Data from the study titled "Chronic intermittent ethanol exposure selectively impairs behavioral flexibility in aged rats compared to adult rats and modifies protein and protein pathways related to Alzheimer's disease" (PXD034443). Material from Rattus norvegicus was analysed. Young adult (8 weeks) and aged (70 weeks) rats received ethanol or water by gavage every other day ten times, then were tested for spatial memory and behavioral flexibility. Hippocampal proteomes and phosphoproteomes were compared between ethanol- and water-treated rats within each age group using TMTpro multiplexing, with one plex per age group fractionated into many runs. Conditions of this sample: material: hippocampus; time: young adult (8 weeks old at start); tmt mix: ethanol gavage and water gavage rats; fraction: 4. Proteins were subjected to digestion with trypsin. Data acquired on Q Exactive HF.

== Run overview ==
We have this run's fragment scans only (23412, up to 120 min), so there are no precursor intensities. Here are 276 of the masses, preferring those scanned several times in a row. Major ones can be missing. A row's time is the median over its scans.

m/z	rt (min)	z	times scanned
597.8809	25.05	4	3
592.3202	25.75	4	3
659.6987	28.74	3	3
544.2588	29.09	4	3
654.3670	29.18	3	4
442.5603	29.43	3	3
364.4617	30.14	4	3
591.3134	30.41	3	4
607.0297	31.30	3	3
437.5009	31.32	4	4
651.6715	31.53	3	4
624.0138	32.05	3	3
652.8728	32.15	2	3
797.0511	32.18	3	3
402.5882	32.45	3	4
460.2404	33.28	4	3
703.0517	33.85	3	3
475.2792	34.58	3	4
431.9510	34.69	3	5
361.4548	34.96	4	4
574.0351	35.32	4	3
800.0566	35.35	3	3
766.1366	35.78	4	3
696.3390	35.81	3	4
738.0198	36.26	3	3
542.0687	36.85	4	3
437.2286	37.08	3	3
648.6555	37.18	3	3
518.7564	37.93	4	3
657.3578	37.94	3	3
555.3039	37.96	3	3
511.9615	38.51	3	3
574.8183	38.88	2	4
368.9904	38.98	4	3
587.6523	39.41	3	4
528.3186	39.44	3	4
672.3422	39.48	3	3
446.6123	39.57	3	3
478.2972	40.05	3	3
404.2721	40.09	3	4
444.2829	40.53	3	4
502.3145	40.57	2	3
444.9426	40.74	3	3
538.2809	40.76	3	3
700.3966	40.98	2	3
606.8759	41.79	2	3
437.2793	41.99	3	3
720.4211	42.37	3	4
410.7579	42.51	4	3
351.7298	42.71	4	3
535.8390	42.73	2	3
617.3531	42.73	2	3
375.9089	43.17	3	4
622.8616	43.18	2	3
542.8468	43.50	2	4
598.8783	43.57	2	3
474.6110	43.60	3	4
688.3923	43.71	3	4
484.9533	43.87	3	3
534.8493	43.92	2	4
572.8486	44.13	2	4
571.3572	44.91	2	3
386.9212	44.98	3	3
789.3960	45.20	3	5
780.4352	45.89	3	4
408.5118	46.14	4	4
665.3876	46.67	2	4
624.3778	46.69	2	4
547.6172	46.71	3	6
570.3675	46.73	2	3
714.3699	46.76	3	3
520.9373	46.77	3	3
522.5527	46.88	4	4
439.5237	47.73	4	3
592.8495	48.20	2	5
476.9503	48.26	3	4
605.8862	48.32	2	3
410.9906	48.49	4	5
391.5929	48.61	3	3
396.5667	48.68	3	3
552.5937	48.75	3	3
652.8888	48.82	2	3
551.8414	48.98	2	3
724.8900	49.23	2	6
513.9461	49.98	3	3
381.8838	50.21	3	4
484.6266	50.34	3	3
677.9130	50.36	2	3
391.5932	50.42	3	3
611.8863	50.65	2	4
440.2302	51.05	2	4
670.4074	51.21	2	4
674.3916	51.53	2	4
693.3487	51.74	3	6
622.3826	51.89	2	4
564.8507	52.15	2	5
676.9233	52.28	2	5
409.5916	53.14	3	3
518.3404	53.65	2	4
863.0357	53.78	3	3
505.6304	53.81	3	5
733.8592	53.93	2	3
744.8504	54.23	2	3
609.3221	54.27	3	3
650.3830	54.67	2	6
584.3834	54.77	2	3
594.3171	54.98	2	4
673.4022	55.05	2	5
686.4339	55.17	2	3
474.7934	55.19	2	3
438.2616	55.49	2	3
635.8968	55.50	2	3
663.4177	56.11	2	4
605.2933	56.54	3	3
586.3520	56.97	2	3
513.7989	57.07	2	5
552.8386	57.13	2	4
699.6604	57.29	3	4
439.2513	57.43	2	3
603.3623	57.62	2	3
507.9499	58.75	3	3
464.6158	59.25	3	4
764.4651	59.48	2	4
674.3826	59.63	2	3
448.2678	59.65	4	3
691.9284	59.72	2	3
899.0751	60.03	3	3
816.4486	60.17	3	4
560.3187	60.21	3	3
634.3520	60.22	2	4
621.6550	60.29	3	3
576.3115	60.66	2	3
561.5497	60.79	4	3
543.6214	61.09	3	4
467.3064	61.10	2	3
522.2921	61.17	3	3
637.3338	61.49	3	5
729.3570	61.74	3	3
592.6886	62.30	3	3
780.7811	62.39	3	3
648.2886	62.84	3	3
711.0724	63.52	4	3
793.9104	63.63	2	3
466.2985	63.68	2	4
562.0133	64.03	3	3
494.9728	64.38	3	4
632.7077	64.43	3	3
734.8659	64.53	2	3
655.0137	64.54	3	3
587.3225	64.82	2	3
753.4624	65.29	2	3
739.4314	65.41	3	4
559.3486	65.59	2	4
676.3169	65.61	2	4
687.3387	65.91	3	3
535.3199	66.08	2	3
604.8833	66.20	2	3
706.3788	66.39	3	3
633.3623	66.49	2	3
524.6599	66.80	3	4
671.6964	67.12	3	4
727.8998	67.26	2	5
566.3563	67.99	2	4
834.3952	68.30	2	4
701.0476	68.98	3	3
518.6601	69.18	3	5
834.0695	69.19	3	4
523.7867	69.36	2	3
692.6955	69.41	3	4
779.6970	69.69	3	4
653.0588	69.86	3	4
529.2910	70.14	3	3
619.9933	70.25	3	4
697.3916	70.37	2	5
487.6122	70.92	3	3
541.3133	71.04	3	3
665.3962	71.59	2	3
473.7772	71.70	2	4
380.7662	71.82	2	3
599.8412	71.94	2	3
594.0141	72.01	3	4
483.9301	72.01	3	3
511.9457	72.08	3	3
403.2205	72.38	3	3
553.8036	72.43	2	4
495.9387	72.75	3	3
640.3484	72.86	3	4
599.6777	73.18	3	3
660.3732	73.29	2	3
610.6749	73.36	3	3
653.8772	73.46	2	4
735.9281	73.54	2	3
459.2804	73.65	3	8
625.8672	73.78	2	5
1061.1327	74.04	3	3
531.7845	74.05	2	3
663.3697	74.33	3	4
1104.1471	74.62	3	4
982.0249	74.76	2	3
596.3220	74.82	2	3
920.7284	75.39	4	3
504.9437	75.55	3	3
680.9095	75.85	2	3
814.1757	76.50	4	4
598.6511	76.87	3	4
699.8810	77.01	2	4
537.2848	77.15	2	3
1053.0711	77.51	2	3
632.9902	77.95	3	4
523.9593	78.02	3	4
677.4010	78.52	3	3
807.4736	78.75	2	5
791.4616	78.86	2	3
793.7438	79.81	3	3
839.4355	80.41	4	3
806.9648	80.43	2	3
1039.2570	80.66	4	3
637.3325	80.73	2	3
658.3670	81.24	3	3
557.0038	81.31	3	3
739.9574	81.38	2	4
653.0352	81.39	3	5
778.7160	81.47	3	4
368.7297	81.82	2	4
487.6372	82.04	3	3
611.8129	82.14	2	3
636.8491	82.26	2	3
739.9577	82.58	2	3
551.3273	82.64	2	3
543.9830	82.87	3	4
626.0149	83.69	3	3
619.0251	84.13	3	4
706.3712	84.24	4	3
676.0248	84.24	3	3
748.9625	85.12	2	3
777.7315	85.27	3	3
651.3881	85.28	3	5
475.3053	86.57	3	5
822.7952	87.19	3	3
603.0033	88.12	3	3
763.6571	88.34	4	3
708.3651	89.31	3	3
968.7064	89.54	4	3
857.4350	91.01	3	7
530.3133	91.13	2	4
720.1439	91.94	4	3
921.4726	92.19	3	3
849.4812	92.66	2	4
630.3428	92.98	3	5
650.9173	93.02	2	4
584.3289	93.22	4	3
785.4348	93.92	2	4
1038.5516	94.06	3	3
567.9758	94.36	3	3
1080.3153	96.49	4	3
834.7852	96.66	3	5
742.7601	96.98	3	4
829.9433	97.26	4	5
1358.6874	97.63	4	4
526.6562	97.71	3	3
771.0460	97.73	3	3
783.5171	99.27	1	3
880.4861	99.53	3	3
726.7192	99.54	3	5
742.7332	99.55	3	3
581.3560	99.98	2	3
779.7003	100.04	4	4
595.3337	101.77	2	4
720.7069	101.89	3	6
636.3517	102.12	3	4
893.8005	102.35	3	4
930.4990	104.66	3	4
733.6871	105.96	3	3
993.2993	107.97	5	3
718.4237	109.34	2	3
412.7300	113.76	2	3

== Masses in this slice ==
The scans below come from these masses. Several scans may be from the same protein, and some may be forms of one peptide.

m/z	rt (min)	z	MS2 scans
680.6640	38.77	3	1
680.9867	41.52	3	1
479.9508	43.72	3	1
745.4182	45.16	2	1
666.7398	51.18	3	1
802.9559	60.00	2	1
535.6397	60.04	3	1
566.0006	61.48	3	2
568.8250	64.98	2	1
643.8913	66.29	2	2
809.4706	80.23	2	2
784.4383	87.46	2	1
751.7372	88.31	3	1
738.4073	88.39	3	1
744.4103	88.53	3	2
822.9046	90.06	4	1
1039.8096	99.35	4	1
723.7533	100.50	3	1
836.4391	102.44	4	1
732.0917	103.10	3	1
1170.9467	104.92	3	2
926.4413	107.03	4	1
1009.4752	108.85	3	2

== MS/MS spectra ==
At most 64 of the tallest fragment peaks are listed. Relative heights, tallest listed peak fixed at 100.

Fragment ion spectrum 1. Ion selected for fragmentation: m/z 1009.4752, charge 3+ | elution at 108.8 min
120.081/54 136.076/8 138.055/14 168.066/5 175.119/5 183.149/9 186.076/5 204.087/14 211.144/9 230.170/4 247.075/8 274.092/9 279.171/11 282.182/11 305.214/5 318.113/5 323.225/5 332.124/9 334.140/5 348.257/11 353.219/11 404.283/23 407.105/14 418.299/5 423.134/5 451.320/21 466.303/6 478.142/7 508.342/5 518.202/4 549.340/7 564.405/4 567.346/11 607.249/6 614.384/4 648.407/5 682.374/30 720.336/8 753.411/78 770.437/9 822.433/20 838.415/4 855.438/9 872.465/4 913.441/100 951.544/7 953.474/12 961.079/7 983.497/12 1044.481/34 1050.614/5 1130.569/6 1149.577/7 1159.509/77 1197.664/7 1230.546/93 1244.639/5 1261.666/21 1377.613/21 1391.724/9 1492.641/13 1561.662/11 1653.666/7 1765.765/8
Annotation: y2 = 279.171, y11 = 1261.666, b1 = 404.283, b2 = 567.346, b3 = 682.374, b4 = 753.411, b5 = 913.441, b6 = 1044.481, b7 = 1159.509, b8 = 1230.546, b9 = 1377.613, b10 = 1492.641, b12 = 1765.765, y11-CH4SO = 1197.664, y11-NH3 = 1244.639, b2-H2O = 549.340, internal-LP-CO = 183.149, internal-LP = 211.144, internal-MD = 247.075, internal-PLA = 282.182, internal-MDA = 318.113, internal-DAF = 334.140, internal-PLAA = 353.219, internal-C(cam)MD = 407.105, internal-FDC(cam) = 423.134, internal-PLAAL = 466.303, internal-DAC(cam)M = 478.142, internal-M(ox)NQQ = 518.202, imm F = 120.081, imm Y = 136.076, cleaved tag = 305.214
Proposed peptide: (tmtpro)-VYDAC(cam)MDAFDC(cam)LPLAALM(ox)NQQFL (prob. 0.90); or (tmtpro)-VYDAC(cam)MDAFDC(cam)LP(ox)LAALMNQQFL (prob. 0.10)
These differ only in where the modification sits.
Protein: Protein phosphatase 3 catalytic subunit alpha (Ppp3ca, P63329)

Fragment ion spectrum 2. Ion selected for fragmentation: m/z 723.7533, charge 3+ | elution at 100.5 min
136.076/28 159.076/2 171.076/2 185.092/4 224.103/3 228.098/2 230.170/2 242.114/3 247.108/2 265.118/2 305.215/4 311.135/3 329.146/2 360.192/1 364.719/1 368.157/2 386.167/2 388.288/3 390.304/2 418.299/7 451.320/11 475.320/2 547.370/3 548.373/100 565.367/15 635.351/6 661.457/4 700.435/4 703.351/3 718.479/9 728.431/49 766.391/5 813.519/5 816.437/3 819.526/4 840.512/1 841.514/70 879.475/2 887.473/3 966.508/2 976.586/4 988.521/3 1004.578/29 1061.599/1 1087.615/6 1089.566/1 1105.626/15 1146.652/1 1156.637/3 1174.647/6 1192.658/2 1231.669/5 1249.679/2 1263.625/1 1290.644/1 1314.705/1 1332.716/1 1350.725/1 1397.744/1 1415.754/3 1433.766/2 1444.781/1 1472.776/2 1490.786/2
Annotation: y1 = 451.320, y2 = 548.373, y3 = 661.457, y4 = 718.479, y5 = 819.526, b1 = 418.299, b2 = 565.367, b3 = 728.431, b4 = 841.514, b5 = 1004.578, b6 = 1105.626, b7 = 1192.658, b8 = 1249.679, b9 = 1350.725, b6-H2O = 1087.615, b7-H2O = 1174.647, b8-H2O = 1231.669, b9-H2O = 1332.716, b10-H2O = 1433.766, b11-H2O = 1490.786, a1 = 390.304, a3 = 700.435, a4 = 813.519, a5 = 976.586, internal-GT = 159.076, internal-YT-H2O = 247.108, internal-YT = 265.118, imm Y = 136.076, cleaved tag = 305.215
Proposed peptide: (tmtpro)-LFYIYTSGTTGLPK(tmtpro) (prob. 0.99)
Protein: Arachidonate--CoA ligase (Slc27a4, A6JTS4)
Likely interfering peptide: (tmtpro)-AVC(cam)MLSNTTAIAEAWAR/3 at m/z 723.71, with b2 = 475.320, b3 = 635.351, y6 = 703.351, b4 = 766.391, y7 = 816.437, b5 = 879.475, y8 = 887.473, b6 = 966.508, y9 = 988.521, y10 = 1089.566, y12 = 1290.644

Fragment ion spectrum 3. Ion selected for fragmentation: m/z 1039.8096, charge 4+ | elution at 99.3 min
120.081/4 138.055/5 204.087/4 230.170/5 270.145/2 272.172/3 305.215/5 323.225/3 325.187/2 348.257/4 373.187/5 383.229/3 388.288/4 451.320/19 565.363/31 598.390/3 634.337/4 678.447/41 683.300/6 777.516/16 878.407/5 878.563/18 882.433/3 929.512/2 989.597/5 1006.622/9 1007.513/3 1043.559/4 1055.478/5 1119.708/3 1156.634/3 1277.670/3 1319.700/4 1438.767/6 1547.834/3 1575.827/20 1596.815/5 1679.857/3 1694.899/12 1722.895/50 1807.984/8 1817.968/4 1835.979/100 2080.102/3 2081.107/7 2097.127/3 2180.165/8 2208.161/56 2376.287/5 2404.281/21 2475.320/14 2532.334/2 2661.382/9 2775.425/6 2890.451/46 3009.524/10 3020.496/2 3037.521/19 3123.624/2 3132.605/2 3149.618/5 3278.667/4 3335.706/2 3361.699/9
Annotation: y1 = 451.320, y2 = 565.363, y3 = 678.447, y4 = 777.516, y5 = 878.563, y6 = 1006.622, y7 = 1119.708, b3 = 634.337, b5 = 878.407, b7 = 1438.767, b8 = 1575.827, b9 = 1722.895, b10 = 1835.979, b12 = 2080.102, b13 = 2208.161, b15 = 2404.281, b16 = 2475.320, b17 = 2532.334, b18 = 2661.382, b19 = 2775.425, b20 = 2890.451, b21 = 3037.521, b23 = 3278.667, y6-NH3 = 989.597, b10-H2O = 1817.968, b21-NH3 = 3020.496, b22-H2O = 3132.605, b24-H2O = 3361.699, a8 = 1547.834, a9 = 1694.899, a10 = 1807.984, a13 = 2180.165, a15 = 2376.287, a21 = 3009.524, internal-QPV = 325.187, internal-PFQ = 373.187, imm F = 120.081, cleaved tag = 305.215, b12 isotope = 2081.107
Proposed peptide: (tmtpro)-VDDEDK(tmtpro)QHFIPFQPVAGENDFLQTVINK(tmtpro) (prob. 0.99)
Protein: a variant or close relative of Dedicator of cyto-kinesis 1 (Dock1, A0ABK0LYE1)

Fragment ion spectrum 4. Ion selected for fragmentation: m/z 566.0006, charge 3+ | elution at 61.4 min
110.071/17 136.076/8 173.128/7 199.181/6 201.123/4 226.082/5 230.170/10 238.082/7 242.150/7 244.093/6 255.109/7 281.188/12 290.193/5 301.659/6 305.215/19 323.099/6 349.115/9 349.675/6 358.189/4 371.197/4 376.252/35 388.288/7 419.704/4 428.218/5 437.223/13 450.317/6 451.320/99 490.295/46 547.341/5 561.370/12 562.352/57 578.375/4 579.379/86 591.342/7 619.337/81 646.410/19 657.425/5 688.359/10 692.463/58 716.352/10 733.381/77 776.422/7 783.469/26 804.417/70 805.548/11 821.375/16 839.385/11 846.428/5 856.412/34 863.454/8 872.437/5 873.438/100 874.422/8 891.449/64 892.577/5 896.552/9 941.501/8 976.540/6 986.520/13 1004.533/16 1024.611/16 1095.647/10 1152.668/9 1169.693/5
Annotation: y1 = 451.320, y2 = 579.379, y2++ = 290.193, y3 = 692.463, y4 = 805.548, y5 = 892.577, b1 = 376.252, b2 = 490.295, b3 = 619.337, b4 = 733.381, b5 = 804.417, b6 = 891.449, b7 = 1004.533, y2-H2O = 561.370, y2-NH3 = 562.352, b4-NH3 = 716.352, b6-H2O = 873.438, b6-NH3 = 874.422, b7-H2O = 986.520, a3 = 591.342, a5 = 776.422, a6 = 863.454, a7 = 976.540, internal-SL-CO = 173.128, internal-SL = 201.123, internal-NE-H2O = 226.082, internal-LQ = 242.150, internal-NE = 244.093, cleaved tag = 305.215
Proposed peptide: (tmtpro)-ANENASLLQK(tmtpro) (prob. 0.99)
Protein: CAP-Gly domain-containing linker protein 1 (Clip1, Q9JK25)

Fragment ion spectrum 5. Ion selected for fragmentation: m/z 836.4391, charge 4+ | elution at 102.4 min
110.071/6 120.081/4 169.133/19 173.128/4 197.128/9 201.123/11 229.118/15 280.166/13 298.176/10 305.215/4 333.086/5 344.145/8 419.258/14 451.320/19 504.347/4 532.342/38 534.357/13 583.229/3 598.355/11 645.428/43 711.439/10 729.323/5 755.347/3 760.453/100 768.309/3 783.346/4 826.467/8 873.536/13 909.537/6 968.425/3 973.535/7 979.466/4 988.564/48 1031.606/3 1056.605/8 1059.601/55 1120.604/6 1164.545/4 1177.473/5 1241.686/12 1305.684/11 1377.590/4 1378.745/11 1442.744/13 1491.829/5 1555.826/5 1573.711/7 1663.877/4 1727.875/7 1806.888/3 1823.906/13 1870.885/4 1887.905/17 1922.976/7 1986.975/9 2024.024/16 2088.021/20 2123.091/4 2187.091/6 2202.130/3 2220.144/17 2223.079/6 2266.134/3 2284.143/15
Annotation: y1 = 451.320, y2 = 598.355, y3 = 711.439, y4 = 826.467, y5 = 973.535, y6 = 1120.604, y8 = 1305.684, y9 = 1442.744, y10 = 1555.826, y12 = 1727.875, y13 = 1887.905, y14 = 1986.975, y15 = 2088.021, y16 = 2187.091, y17 = 2284.143, b1 = 419.258, b2 = 532.342, b3 = 645.428, b4 = 760.453, b5 = 873.536, b6 = 988.564, b7 = 1059.601, y2-CH4SO = 534.357, y5-CH4SO = 909.537, y6-CH4SO = 1056.605, y8-CH4SO = 1241.686, y9-CH4SO = 1378.745, y10-CH4SO = 1491.829, y12-CH4SO = 1663.877, y13-CH4SO = 1823.906, y13-NH3 = 1870.885, y14-CH4SO = 1922.976, y15-CH4SO = 2024.024, y16-CH4SO = 2123.091, y17-CH4SO = 2220.144, y17-H2O = 2266.134, a2 = 504.347, a7 = 1031.606, internal-PV-CO = 169.133, internal-VT-CO = 173.128, internal-PV = 197.128, internal-VT = 201.123, internal-LD = 229.118, internal-PVT-H2O = 280.166, internal-PVT = 298.176, internal-C(cam)GD = 333.086, internal-DID = 344.145, imm H = 110.071, imm F = 120.081, cleaved tag = 305.215
Proposed peptide: (tmtpro)-NLLDIDAPVTVC(cam)GDIHGQFFDLM(ox)K(tmtpro) (prob. 0.99)
Protein: Protein phosphatase 3 catalytic subunit alpha (Ppp3ca, P63329)

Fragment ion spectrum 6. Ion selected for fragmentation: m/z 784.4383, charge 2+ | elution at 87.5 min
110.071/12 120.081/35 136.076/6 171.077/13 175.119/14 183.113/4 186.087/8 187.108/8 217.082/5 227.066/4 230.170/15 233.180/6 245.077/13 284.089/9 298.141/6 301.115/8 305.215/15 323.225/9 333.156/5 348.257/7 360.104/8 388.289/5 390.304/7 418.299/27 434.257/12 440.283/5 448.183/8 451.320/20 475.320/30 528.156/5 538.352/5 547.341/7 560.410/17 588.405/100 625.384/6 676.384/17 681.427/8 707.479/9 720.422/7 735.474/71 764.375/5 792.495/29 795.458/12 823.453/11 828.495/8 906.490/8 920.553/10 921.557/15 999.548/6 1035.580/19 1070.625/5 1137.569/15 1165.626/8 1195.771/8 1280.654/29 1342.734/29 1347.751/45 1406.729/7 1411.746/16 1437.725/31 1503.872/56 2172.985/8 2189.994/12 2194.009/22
Annotation: y1 = 451.320, b1 = 434.257, b2 = 547.341, b3 = 676.384, b4 = 823.453, y3-CH4SO = 681.427, y4-CH4SO = 828.495, y6-CH4SO = 1070.625, b5-CH4SO = 906.490, a4 = 795.458, imm F = 120.081, cleaved tag = 305.215
Proposed peptide: (tmtpro)-ELEFM(ox)FK(tmtpro) (prob. 0.90)
Protein: C-type lectin domain family 2 member L (Clec2l, Q0ZCA7)

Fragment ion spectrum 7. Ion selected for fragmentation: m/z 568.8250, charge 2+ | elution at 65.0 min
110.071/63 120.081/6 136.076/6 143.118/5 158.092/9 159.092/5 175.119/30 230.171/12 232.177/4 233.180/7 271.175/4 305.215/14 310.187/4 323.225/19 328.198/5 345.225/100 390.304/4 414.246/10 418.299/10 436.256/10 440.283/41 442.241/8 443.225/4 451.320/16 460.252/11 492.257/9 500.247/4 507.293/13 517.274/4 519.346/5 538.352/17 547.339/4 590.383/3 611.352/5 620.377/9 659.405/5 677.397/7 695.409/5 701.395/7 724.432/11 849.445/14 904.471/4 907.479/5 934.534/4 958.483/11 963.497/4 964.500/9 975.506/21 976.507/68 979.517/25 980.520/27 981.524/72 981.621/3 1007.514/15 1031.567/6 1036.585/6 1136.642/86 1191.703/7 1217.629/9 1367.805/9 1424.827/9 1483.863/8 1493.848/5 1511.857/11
Annotation: y1 = 175.119, y3 = 345.225, y4 = 460.252, y5 = 517.274, y7 = 701.395, b1 = 436.256, b2 = 507.293, b3 = 620.377, b4 = 677.397, b6 = 849.445, y1-NH3 = 158.092, y2-NH3 = 271.175, y3-NH3 = 328.198, y4-H2O = 442.241, y4-NH3 = 443.225, y5-NH3 = 500.247, prec = 1136.642, cleaved tag = 305.215
Proposed peptide: (tmtpro)-MALGN(deam)GLR (prob. 0.99)
Protein: Arachidonate--CoA ligase (Slc27a4, A6JTS4)

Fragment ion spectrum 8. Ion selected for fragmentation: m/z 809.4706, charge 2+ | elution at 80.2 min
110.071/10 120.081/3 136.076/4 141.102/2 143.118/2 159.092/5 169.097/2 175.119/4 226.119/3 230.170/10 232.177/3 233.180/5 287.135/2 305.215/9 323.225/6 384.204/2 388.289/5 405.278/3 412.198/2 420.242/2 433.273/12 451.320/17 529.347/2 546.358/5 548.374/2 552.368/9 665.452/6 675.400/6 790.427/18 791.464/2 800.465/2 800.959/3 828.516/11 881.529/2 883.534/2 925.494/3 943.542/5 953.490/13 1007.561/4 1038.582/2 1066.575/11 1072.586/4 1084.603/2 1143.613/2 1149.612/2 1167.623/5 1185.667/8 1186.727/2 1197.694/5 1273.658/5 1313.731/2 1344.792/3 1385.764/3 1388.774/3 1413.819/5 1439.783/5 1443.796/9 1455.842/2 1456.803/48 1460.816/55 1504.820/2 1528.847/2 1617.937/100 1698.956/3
Annotation: y1 = 451.320, y2 = 552.368, y3 = 665.452, y4 = 828.516, y5 = 943.542, y6 = 1072.586, y7 = 1185.667, b1 = 433.273, b2 = 546.358, b3 = 675.400, b4 = 790.427, b5 = 953.490, b6 = 1066.575, b7 = 1167.623, b7-H2O = 1149.612, a1 = 405.278, a5 = 925.494, a6 = 1038.582, prec-H2O++ = 800.465, prec-NH3++ = 800.959, prec = 1617.937, imm Y = 136.076, cleaved tag = 305.215
Proposed peptide: (tmtpro)-QLEDYLTK(tmtpro) (prob. 0.99)
Protein: Phospholipase D1 (Pld1, P70496)

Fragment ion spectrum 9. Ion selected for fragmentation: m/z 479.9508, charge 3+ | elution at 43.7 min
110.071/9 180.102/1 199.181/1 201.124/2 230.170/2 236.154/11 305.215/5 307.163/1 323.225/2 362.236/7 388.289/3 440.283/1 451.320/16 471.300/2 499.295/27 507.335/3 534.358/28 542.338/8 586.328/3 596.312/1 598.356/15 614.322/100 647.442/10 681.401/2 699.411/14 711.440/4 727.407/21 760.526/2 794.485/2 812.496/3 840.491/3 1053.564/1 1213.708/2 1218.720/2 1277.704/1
Annotation: y1 = 451.320, y2 = 598.356, y3 = 711.440, b1 = 362.236, b2 = 499.295, b3 = 614.322, b4 = 727.407, b5 = 840.491, y2-CH4SO = 534.358, y3-CH4SO = 647.442, y4-CH4SO = 760.526, b3-H2O = 596.312, a2 = 471.300, a3 = 586.328, a4 = 699.411, a5 = 812.496, imm H = 110.071, cleaved tag = 305.215
Proposed peptide: (tmtpro)-GHDLIM(ox)K(tmtpro) (prob. 0.99)
Protein: DnaJ (Hsp40) homolog, subfamily A, member 4 (Dnaja4, Q4QR73)

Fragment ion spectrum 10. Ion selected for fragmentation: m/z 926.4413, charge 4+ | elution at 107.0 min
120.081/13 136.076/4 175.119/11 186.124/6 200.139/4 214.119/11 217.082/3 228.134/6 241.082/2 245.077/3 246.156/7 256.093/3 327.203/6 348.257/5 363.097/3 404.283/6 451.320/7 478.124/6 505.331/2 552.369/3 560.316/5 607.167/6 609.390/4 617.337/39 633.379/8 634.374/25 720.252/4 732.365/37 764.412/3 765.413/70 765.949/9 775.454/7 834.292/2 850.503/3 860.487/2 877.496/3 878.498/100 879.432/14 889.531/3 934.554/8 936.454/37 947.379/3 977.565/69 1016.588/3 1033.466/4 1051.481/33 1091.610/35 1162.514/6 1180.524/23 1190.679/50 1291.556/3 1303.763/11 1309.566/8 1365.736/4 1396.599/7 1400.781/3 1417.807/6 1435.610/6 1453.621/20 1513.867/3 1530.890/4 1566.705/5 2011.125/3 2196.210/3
Annotation: y1 = 175.119, y2 = 246.156, y6 = 560.316, y7 = 617.337, y8 = 732.365, y9 = 879.432, y10 = 936.454, y11 = 1051.481, y12 = 1180.524, y13 = 1309.566, y14 = 1396.599, y15 = 1453.621, y16 = 1566.705, b1 = 404.283, b2 = 505.331, b3 = 634.374, b4 = 765.413, b5 = 878.498, b6 = 977.565, b7 = 1091.610, b8 = 1190.679, b9 = 1303.763, b10 = 1417.807, b11 = 1530.890, y11-H2O = 1033.466, y12-H2O = 1162.514, y13-H2O = 1291.556, y15-H2O = 1435.610, b5-H2O = 860.487, b10-NH3 = 1400.781, b11-NH3 = 1513.867, a5 = 850.503, internal-VN-CO = 186.124, internal-LN-CO = 200.139, internal-VN = 214.119, internal-SE = 217.082, internal-LN = 228.134, internal-DE = 245.077, internal-LVN = 327.203, internal-C(cam)SD = 363.097, internal-C(cam)SDD = 478.124, imm F = 120.081
Proposed peptide: (tmtpro)-VTEMLVNVLNIC(cam)SDDELGSEEDGFDGATAAAR (prob. 0.99)
Protein: Protein phosphatase 3 catalytic subunit alpha (Ppp3ca, P63329)

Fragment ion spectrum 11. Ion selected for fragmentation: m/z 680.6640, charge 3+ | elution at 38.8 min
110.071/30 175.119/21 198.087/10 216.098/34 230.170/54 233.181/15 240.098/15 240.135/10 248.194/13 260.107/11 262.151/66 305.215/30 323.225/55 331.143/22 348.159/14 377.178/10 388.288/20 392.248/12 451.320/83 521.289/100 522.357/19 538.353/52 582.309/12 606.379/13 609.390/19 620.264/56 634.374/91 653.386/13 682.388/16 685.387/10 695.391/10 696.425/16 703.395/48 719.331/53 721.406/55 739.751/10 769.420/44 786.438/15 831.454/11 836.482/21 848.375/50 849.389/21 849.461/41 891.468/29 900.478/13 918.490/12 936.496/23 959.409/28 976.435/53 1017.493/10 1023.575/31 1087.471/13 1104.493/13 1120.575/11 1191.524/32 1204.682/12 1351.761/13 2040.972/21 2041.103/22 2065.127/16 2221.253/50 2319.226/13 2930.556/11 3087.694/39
Annotation: y1 = 175.119, y2 = 262.151, y3 = 377.178, y5 = 620.264, y6 = 719.331, y7 = 848.375, y8 = 976.435, y9 = 1104.493, y10 = 1191.524, b1 = 392.248, b2 = 521.289, b3 = 634.374, b4 = 721.406, b5 = 849.461, b6 = 936.496, y8-NH3 = 959.409, y9-NH3 = 1087.471, b4-H2O = 703.395, b5-H2O = 831.454, b6-H2O = 918.490, a3 = 606.379, internal-SQ-H2O = 198.087, internal-SQ = 216.098, cleaved tag = 305.215
Proposed peptide: (tmtpro)-SELSQSQQEVNEDSR (prob. 0.99)
Protein: MCC regulator of WNT signaling pathway (Mcc, A0A0G2K6G7)

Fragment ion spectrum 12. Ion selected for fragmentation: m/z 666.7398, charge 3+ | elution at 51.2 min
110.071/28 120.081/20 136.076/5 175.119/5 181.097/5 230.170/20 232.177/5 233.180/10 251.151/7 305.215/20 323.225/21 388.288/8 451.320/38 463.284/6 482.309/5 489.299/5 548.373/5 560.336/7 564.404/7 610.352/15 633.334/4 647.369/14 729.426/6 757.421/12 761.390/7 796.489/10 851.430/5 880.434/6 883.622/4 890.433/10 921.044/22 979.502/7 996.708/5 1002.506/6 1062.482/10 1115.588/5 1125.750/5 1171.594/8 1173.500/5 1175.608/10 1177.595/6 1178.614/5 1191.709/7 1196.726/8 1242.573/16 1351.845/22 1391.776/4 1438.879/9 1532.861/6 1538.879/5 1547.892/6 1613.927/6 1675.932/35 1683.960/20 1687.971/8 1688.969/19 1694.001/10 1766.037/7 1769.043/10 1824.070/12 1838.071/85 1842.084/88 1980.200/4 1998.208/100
Annotation: y1 = 451.320, y2 = 883.622, y3 = 996.708, y4 = 1125.750, y6 = 1351.845, y7 = 1438.879, b2 = 489.299, b3 = 560.336, b4 = 647.369, b7 = 1002.506, b8 = 1115.588, b9 = 1547.892, prec = 1998.208, cleaved tag = 305.215
Proposed peptide: (tmtpro)-PSASPEEIK(tmtpro)K(tmtpro) (prob. 0.90)
Protein: DnaJ (Hsp40) homolog, subfamily A, member 4 (Dnaja4, Q4QR73)

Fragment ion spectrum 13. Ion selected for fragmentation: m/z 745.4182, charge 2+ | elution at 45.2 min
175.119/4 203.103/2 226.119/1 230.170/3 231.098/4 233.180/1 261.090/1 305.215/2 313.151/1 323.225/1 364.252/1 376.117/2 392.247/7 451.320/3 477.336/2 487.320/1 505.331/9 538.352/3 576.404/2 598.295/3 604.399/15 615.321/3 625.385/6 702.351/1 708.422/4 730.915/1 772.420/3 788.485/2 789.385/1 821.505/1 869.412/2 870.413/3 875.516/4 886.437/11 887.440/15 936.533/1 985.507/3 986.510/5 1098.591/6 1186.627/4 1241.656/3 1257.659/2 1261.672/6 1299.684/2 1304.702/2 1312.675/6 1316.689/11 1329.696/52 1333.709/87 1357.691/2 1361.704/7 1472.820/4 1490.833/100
Annotation: y1 = 175.119, y5 = 615.321, y6 = 702.351, y7 = 789.385, y8 = 886.437, y9 = 985.507, y10 = 1098.591, b1 = 392.247, b2 = 505.331, b3 = 604.399, b5 = 788.485, b6 = 875.516, y5-NH3 = 598.295, y8-NH3 = 869.412, b2-H2O = 487.320, a1 = 364.252, a2 = 477.336, a3 = 576.404, cleaved tag = 305.215
Proposed peptide: (tmtpro)-SIVPSSPQSQR (prob. 0.99)
Protein: Stromal interaction molecule 2 (Stim2, A0A8I6A6S4)

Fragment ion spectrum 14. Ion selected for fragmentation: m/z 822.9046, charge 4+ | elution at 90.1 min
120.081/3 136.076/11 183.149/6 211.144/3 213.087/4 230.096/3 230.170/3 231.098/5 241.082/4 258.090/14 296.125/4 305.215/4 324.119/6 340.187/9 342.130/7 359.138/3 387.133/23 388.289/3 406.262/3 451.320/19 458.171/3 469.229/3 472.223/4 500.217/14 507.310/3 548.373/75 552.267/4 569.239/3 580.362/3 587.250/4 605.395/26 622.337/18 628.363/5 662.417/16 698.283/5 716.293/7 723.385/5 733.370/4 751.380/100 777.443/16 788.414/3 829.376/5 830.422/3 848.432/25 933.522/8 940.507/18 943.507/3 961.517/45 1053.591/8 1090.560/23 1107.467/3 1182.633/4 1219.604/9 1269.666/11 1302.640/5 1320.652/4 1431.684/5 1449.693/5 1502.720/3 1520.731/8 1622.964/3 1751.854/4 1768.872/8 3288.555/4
Annotation: y1 = 451.320, y2 = 548.373, y3 = 662.417, y4 = 777.443, y5 = 940.507, y6 = 1053.591, y7 = 1182.633, y8 = 1269.666, y12 = 1768.872, b1 = 406.262, b2 = 507.310, b3 = 622.337, b4 = 751.380, b5 = 848.432, b6 = 961.517, b7 = 1090.560, b8 = 1219.604, b9 = 1320.652, b10 = 1449.693, b11 = 1520.731, y12-NH3 = 1751.854, b4-H2O = 733.370, b5-H2O = 830.422, b6-H2O = 943.507, b9-H2O = 1302.640, b10-H2O = 1431.684, b11-H2O = 1502.720, a4 = 723.385, a6 = 933.522, internal-PI-CO = 183.149, internal-PI = 211.144, internal-ET-H2O = 213.087, internal-PC(cam)-CO = 230.096, internal-ET = 231.098, internal-PC(cam) = 258.090, internal-DEP-H2O = 324.119, internal-EPI = 340.187, internal-DEP = 342.130, internal-PC(cam)E = 387.133, internal-EAPC(cam) = 458.171, internal-EPIE = 469.229, internal-PC(cam)EI = 500.217, internal-PC(cam)EIS = 587.250, internal-PC(cam)EISE = 716.293, imm Y = 136.076, cleaved tag = 305.215
Proposed peptide: (tmtpro)-TTDEPIEETEAPC(cam)EISELYDNPK(tmtpro) (prob. 0.99)
Protein: Opalin (Opalin, A0ABK0LHC2)

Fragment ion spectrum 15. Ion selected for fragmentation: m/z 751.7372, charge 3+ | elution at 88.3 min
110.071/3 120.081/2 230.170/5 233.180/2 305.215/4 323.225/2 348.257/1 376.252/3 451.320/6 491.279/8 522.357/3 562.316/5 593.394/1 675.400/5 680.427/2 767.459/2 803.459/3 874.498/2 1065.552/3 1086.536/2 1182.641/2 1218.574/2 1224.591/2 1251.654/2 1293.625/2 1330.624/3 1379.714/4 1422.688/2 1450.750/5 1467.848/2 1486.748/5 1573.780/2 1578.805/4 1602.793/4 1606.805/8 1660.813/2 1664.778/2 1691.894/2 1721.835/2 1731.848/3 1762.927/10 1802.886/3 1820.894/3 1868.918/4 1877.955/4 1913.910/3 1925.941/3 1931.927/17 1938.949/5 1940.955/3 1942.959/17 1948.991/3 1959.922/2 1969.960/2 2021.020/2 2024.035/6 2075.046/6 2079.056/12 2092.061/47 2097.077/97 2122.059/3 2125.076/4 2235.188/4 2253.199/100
Annotation: y1 = 451.320, y2 = 522.357, y3 = 593.394, y4 = 680.427, y5 = 767.459, y7 = 1065.552, y9 = 1251.654, y11 = 1379.714, y12 = 1450.750, y13 = 1578.805, y14 = 1691.894, y15 = 1762.927, y16 = 1877.955, b1 = 376.252, b2 = 491.279, b3 = 562.316, b4 = 675.400, b5 = 803.459, b6 = 874.498, b12 = 1486.748, b13 = 1573.780, b14 = 1660.813, b15 = 1731.848, b16 = 1802.886, a1 = 348.257, prec = 2253.199, imm F = 120.081, cleaved tag = 305.215
Proposed peptide: (tmtpro)-ADALQAGASVFESSAAK(tmtpro) + a sodium ion in place of a proton (+21.982 Da) (site open) (prob. 0.90)
Protein: Vesicle-associated membrane protein 1 (Vamp1, Q63666)

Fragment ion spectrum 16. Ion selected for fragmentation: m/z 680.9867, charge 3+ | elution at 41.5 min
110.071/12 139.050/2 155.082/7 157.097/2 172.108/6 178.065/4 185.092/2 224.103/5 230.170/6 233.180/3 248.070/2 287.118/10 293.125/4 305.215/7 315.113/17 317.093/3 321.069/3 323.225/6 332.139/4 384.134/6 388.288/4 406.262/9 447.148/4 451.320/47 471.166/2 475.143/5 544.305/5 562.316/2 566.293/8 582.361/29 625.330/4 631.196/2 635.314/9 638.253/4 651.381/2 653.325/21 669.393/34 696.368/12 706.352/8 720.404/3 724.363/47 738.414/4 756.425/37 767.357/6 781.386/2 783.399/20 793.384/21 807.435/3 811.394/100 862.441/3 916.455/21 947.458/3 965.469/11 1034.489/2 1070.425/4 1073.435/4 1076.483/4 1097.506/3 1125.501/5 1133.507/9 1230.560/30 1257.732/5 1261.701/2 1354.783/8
Annotation: y1 = 451.320, y2 = 582.361, y3 = 669.393, y4 = 756.425, y5 = 916.455, y6 = 1076.483, y7 = 1133.507, y8 = 1230.560, b1 = 406.262, b2 = 566.293, b3 = 653.325, b4 = 724.363, b5 = 811.394, b7 = 965.469, b8 = 1125.501, y3-H2O = 651.381, y4-H2O = 738.414, b3-H2O = 635.314, b4-H2O = 706.352, b5-H2O = 793.384, b7-H2O = 947.458, a3 = 625.330, a4 = 696.368, a5 = 783.399, a8 = 1097.506, internal-PG = 155.082, internal-SP-CO = 157.097, internal-SP = 185.092, internal-C(cam)S = 248.070, internal-PGC(cam) = 315.113, internal-C(cam)C(cam) = 321.069, internal-PGC(cam)C(cam) = 475.143, cleaved tag = 305.215
Proposed peptide: (tmtpro)-TC(cam)SASPGC(cam)C(cam)SSMK(tmtpro) (prob. 0.99)
Protein: Inositol-tetrakisphosphate 1-kinase (Itpk1, A0A0G2K7L4)

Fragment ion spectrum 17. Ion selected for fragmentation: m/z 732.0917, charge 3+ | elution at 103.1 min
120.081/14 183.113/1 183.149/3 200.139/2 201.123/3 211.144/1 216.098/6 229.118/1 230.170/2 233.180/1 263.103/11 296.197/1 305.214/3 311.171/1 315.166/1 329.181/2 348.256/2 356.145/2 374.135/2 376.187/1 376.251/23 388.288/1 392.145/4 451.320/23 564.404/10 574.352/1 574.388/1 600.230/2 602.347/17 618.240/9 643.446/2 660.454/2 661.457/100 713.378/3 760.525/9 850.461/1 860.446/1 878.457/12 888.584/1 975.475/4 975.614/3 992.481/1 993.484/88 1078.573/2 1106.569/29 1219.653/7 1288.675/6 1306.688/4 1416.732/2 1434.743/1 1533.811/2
Annotation: y1 = 451.320, y2 = 564.404, y3 = 661.457, y4 = 760.525, y5 = 888.584, y6 = 975.614, b1 = 376.251, b3 = 602.347, b5 = 878.457, b6 = 993.484, b7 = 1106.569, b8 = 1219.653, b9 = 1306.688, b10 = 1434.743, b11 = 1533.811, y3-H2O = 643.446, b4-H2O = 713.378, b5-H2O = 860.446, b6-H2O = 975.475, b9-H2O = 1288.675, b10-H2O = 1416.732, a1 = 348.256, a3 = 574.352, a5 = 850.461, a7 = 1078.573, internal-LS-H2O = 183.113, internal-PL-CO = 183.149, internal-LS = 201.123, internal-PL = 211.144, internal-SQ = 216.098, internal-DL = 229.118, internal-FD = 263.103, internal-LSQ-H2O = 311.171, internal-SQV = 315.166, internal-LSQ = 329.181, internal-PEE = 356.145, internal-EFD-H2O = 374.135, internal-FDL = 376.187, internal-EFD = 392.145, internal-PEEFD = 618.240, imm F = 120.081, cleaved tag = 305.214
Proposed peptide: (tmtpro)-APEEFDLLSQVPLK(tmtpro) (prob. 0.99)
Protein: Trimethyllysine dioxygenase, mitochondrial (Tmlhe, Q91ZW6)

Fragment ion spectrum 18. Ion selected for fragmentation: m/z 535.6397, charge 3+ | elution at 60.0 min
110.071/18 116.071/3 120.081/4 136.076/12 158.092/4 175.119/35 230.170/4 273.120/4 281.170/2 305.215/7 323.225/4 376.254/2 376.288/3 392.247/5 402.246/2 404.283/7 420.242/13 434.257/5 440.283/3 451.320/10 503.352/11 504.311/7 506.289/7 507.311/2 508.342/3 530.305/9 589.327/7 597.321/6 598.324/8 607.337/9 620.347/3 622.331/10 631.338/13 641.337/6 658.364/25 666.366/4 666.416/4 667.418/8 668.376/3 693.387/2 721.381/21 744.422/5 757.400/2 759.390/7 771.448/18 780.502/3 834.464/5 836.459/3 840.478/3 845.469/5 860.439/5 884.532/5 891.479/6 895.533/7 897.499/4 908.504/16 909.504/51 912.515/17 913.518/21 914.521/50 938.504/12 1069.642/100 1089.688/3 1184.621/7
Annotation: y1 = 175.119, y3 = 402.246, y4 = 530.305, y5 = 658.364, y6 = 771.448, y7 = 884.532, b1 = 392.247, b2 = 506.289, b3 = 607.337, b4 = 721.381, b5 = 834.464, y1-NH3 = 158.092, y5-NH3 = 641.337, y7-NH3++ = 434.257, b3-H2O = 589.327, a4 = 693.387, cleaved tag = 305.215
Proposed peptide: (tmtpro)-SNTNLLQQNLR (prob. 0.99)
Protein: Dedicator of cyto-kinesis 1 (Dock1, A0ABK0LYE1)

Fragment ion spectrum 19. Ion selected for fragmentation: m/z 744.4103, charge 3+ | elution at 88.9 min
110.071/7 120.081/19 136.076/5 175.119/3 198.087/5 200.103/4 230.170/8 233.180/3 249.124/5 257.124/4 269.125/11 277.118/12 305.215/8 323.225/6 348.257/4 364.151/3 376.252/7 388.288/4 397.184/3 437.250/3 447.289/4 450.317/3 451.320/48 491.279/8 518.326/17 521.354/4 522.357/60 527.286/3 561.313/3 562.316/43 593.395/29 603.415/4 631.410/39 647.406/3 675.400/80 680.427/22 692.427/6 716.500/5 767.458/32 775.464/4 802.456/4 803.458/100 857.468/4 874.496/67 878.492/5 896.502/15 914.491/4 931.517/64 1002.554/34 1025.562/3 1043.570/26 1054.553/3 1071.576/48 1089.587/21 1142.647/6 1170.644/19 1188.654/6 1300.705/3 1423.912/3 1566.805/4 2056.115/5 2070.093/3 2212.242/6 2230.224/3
Compared with scan 15, this peptide measures about 21.98 Da lighter. Recurring here: that scan's b4, b5, b6, y1, y2, y3, y4 and y5. Shifted by that mass: scan 15's y7 to 1043.570.
Annotation: y1 = 451.320, y2 = 522.357, y3 = 593.395, y4 = 680.427, y5 = 767.458, y6 = 896.502, y7 = 1043.570, y8 = 1142.647, y10 = 1300.705, b1 = 376.252, b2 = 491.279, b3 = 562.316, b4 = 675.400, b5 = 803.458, b6 = 874.496, b7 = 931.517, b8 = 1002.554, b9 = 1089.587, b10 = 1188.654, y6-H2O = 878.492, y7-H2O = 1025.562, b6-NH3 = 857.468, b7-NH3 = 914.491, b9-H2O = 1071.576, b10-H2O = 1170.644, a1 = 348.257, a4 = 647.406, a5 = 775.464, internal-QA = 200.103, internal-FE-CO = 249.124, internal-QAG = 257.124, internal-FE = 277.118, internal-FES = 364.151, imm F = 120.081, cleaved tag = 305.215
Proposed peptide: (tmtpro)-ADALQAGASVFESSAAK(tmtpro) (prob. 0.99)
Protein: Vesicle-associated membrane protein 1 (Vamp1, Q63666)

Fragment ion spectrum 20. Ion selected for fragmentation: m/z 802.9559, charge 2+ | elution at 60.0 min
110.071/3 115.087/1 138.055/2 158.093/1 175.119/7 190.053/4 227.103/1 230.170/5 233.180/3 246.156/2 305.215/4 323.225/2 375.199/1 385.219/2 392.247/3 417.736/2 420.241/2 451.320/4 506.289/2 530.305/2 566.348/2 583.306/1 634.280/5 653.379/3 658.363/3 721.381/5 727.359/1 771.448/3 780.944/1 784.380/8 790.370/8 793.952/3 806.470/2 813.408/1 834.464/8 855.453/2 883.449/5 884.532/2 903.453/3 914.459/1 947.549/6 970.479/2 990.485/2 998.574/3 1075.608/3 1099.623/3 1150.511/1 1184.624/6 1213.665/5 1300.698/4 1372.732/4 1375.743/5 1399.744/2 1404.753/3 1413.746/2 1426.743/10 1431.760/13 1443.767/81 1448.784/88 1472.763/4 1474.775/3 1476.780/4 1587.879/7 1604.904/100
The same neutral mass as scan 18, at another charge and at about the same time. Recurring here: scan 18's b2, b4, b5, y1, y4, y5, y6 and y7.
Annotation: y1 = 175.119, y4 = 530.305, y5 = 658.363, y6 = 771.448, y7 = 884.532, y8 = 998.574, y9 = 1099.623, y10 = 1213.665, b1 = 392.247, b2 = 506.289, b4 = 721.381, b5 = 834.464, b6 = 947.549, b7 = 1075.608, y1-NH3 = 158.093, y3-NH3 = 385.219, a5 = 806.470, prec-H2O++ = 793.952, prec = 1604.904, cleaved tag = 305.215
Proposed peptide: (tmtpro)-SNTNLLQQNLR (prob. 0.90)
Protein: Dedicator of cyto-kinesis 1 (Dock1, A0ABK0LYE1)

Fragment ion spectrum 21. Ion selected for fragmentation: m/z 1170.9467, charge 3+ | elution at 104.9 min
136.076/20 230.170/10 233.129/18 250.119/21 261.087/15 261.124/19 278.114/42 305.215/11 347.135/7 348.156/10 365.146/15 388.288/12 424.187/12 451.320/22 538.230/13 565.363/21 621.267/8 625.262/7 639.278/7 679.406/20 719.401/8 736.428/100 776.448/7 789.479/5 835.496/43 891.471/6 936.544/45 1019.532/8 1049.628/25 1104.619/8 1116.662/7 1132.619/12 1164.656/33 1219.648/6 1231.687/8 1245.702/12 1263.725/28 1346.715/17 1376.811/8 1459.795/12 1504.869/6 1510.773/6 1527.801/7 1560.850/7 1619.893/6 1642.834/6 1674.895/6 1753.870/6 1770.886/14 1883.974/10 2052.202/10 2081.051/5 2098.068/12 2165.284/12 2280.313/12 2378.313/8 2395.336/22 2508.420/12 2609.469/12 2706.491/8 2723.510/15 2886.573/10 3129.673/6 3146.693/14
Annotation: y1 = 451.320, y2 = 565.363, y3 = 679.406, y4 = 736.428, y5 = 835.496, y6 = 936.544, y7 = 1049.628, y8 = 1164.656, y9 = 1263.725, y10 = 1376.811, y11 = 1504.869, y12 = 1619.893, y13 = 2052.202, y14 = 2165.284, y15 = 2280.313, y16 = 2395.336, y17 = 2508.420, y18 = 2609.469, y19 = 2723.510, y20 = 2886.573, y22 = 3146.693, b2 = 278.114, b3 = 365.146, b5 = 625.262, y4-NH3 = 719.401, y16-NH3 = 2378.313, y19-NH3 = 2706.491, y22-NH3 = 3129.673, b2-NH3 = 261.087, b3-H2O = 347.135, a2 = 250.119, internal-PY-CO = 233.129, internal-PY = 261.124, internal-YSP = 348.156, internal-PYY = 424.187, internal-PYYN = 538.230, internal-PYYNT = 639.278, internal-DDLK(tmtpro) = 776.448, internal-LK(tmtpro)DQ = 789.479, imm Y = 136.076, cleaved tag = 305.215
Proposed peptide: NYSPYYNTIDDLK(tmtpro)DQIVDLTVGNNK(tmtpro) (prob. 0.99)
Protein: Keratin, type I cytoskeletal 9 (KRT9, P35527, Homo sapiens) (or a close relative), a common contaminant

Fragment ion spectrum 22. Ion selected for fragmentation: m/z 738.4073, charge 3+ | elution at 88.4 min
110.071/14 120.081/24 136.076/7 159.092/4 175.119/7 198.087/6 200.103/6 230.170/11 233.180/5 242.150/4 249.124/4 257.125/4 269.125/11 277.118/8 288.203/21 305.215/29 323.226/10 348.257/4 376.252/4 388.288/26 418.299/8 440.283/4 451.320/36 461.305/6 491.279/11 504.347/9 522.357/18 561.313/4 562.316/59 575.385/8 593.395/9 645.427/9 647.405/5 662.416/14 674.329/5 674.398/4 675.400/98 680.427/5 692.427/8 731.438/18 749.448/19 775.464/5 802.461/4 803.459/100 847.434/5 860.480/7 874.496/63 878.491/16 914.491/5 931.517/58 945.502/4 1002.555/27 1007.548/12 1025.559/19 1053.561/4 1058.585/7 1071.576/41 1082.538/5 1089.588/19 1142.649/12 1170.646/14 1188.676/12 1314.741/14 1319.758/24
Annotation: y1 = 451.320, y2 = 522.357, y3 = 593.395, y4 = 680.427, y5 = 749.448, y6 = 878.491, y7 = 1025.559, b1 = 376.252, b2 = 491.279, b3 = 562.316, b4 = 675.400, b5 = 803.459, b6 = 874.496, b7 = 931.517, b8 = 1002.555, b9 = 1089.588, y2-H2O = 504.347, y3-H2O = 575.385, y4-H2O = 662.416, y5-H2O = 731.438, y6-H2O = 860.480, y7-H2O = 1007.548, b7-NH3 = 914.491, b9-H2O = 1071.576, b10-H2O = 1170.646, a1 = 348.257, a4 = 647.405, a5 = 775.464, internal-QA = 200.103, internal-LQ = 242.150, internal-FE-CO = 249.124, internal-QAG = 257.125, internal-FE = 277.118, imm F = 120.081, cleaved tag = 305.215
Proposed peptide: (tmtpro)-ADALQAGASVFES(-h2o)SAAK(tmtpro) (prob. 0.45); or (tmtpro)-ADALQAGASVFESS(-h2o)AAK(tmtpro) (prob. 0.40)
These differ only in where the modification sits.
Protein: Vesicle-associated membrane protein 1 (Vamp1, Q63666)

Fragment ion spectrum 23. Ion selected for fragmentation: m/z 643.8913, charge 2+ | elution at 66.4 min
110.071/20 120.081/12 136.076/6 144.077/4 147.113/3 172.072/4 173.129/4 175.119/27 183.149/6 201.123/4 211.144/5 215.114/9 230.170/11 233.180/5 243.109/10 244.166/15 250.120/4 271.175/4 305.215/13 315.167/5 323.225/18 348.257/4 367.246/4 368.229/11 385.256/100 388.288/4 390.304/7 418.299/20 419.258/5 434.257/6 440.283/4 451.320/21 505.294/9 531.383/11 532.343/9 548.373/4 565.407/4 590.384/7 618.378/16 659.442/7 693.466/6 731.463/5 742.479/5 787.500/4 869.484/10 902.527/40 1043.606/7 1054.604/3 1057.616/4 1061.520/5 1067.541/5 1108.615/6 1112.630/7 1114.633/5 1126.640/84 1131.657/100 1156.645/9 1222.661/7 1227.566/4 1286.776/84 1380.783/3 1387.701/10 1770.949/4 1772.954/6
Annotation: y1 = 175.119, y3 = 385.256, y7 = 869.484, b1 = 418.299, b2 = 531.383, b3 = 659.442, b4 = 787.500, b5 = 902.527, y2-NH3 = 271.175, y3-H2O = 367.246, y3-NH3 = 368.229, a1 = 390.304, prec = 1286.776, cleaved tag = 305.215
Proposed peptide: (tmtpro)-IIQQDPLR (prob. 0.99)
Protein: Arachidonate--CoA ligase (Slc27a4, A6JTS4)

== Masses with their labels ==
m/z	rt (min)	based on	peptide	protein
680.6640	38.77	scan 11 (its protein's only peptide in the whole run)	(tmtpro)-SELSQSQQEVNEDSR	Mcc (rests on one peptide)
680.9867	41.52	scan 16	(tmtpro)-TC(cam)SASPGC(cam)C(cam)SSMK(tmtpro)	Itpk1
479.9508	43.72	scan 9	(tmtpro)-GHDLIM(ox)K(tmtpro)	Dnaja4
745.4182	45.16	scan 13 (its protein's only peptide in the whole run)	(tmtpro)-SIVPSSPQSQR	Stim2 (rests on one peptide)
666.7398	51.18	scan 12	(tmtpro)-PSASPEEIK(tmtpro)K(tmtpro)	Dnaja4
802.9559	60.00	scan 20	(tmtpro)-SNTNLLQQNLR	Dock1
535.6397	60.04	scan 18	(tmtpro)-SNTNLLQQNLR	Dock1
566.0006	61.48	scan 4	(tmtpro)-ANENASLLQK(tmtpro)	Clip1
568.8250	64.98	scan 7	(tmtpro)-MALGN(deam)GLR	Slc27a4
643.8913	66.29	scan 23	(tmtpro)-IIQQDPLR	Slc27a4
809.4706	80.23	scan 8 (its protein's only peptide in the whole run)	(tmtpro)-QLEDYLTK(tmtpro)	Pld1 (rests on one peptide)
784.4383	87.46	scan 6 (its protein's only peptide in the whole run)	(tmtpro)-ELEFM(ox)FK(tmtpro)	Clec2l (rests on one peptide)
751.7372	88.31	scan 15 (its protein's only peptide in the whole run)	(tmtpro)-ADALQAGASVFESSAAK(tmtpro) + a sodium ion in place of a proton (+21.982 Da) (site open)	Vamp1 (rests on one peptide)
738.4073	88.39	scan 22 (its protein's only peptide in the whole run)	(tmtpro)-ADALQAGASVFES(-h2o)SAAK(tmtpro) (site uncertain)	Vamp1 (rests on one peptide)
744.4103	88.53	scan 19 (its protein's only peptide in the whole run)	(tmtpro)-ADALQAGASVFESSAAK(tmtpro)	Vamp1 (rests on one peptide)
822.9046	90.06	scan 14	(tmtpro)-TTDEPIEETEAPC(cam)EISELYDNPK(tmtpro)	Opalin
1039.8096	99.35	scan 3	(tmtpro)-VDDEDK(tmtpro)QHFIPFQPVAGENDFLQTVINK(tmtpro)	a variant or close relative of Dock1
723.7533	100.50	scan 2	(tmtpro)-LFYIYTSGTTGLPK(tmtpro)	Slc27a4
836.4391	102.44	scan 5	(tmtpro)-NLLDIDAPVTVC(cam)GDIHGQFFDLM(ox)K(tmtpro)	Ppp3ca
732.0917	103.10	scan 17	(tmtpro)-APEEFDLLSQVPLK(tmtpro)	Tmlhe
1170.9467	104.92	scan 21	NYSPYYNTIDDLK(tmtpro)DQIVDLTVGNNK(tmtpro)	KRT9 of Homo sapiens (or a close relative), a contaminant
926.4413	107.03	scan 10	(tmtpro)-VTEMLVNVLNIC(cam)SDDELGSEEDGFDGATAAAR	Ppp3ca
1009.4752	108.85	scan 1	(tmtpro)-VYDAC(cam)MDAFDC(cam)LPLAALM(ox)NQQFL (site uncertain)	Ppp3ca

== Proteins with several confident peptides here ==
- Scans 1, 5 and 10: 3 peptides of Protein phosphatase 3 catalytic subunit alpha (Ppp3ca, P63329). These scans cover residues 77-100, 174-196 and 361-392 of its 521 residues.
- Scans 2, 7 and 23: 3 peptides of Arachidonate--CoA ligase (Slc27a4, A6JTS4). These scans cover residues 241-254, 357-364 and 451-458 of its 643 residues.
- Scans 3, 18 and 20: 2 peptides of Dedicator of cyto-kinesis 1 (Dock1, A0ABK0LYE1) or of its close relatives.
- Scans 9 and 12: 2 peptides of DnaJ (Hsp40) homolog, subfamily A, member 4 (Dnaja4, Q4QR73). These scans cover residues 173-182 and 414-420 of its 555 residues.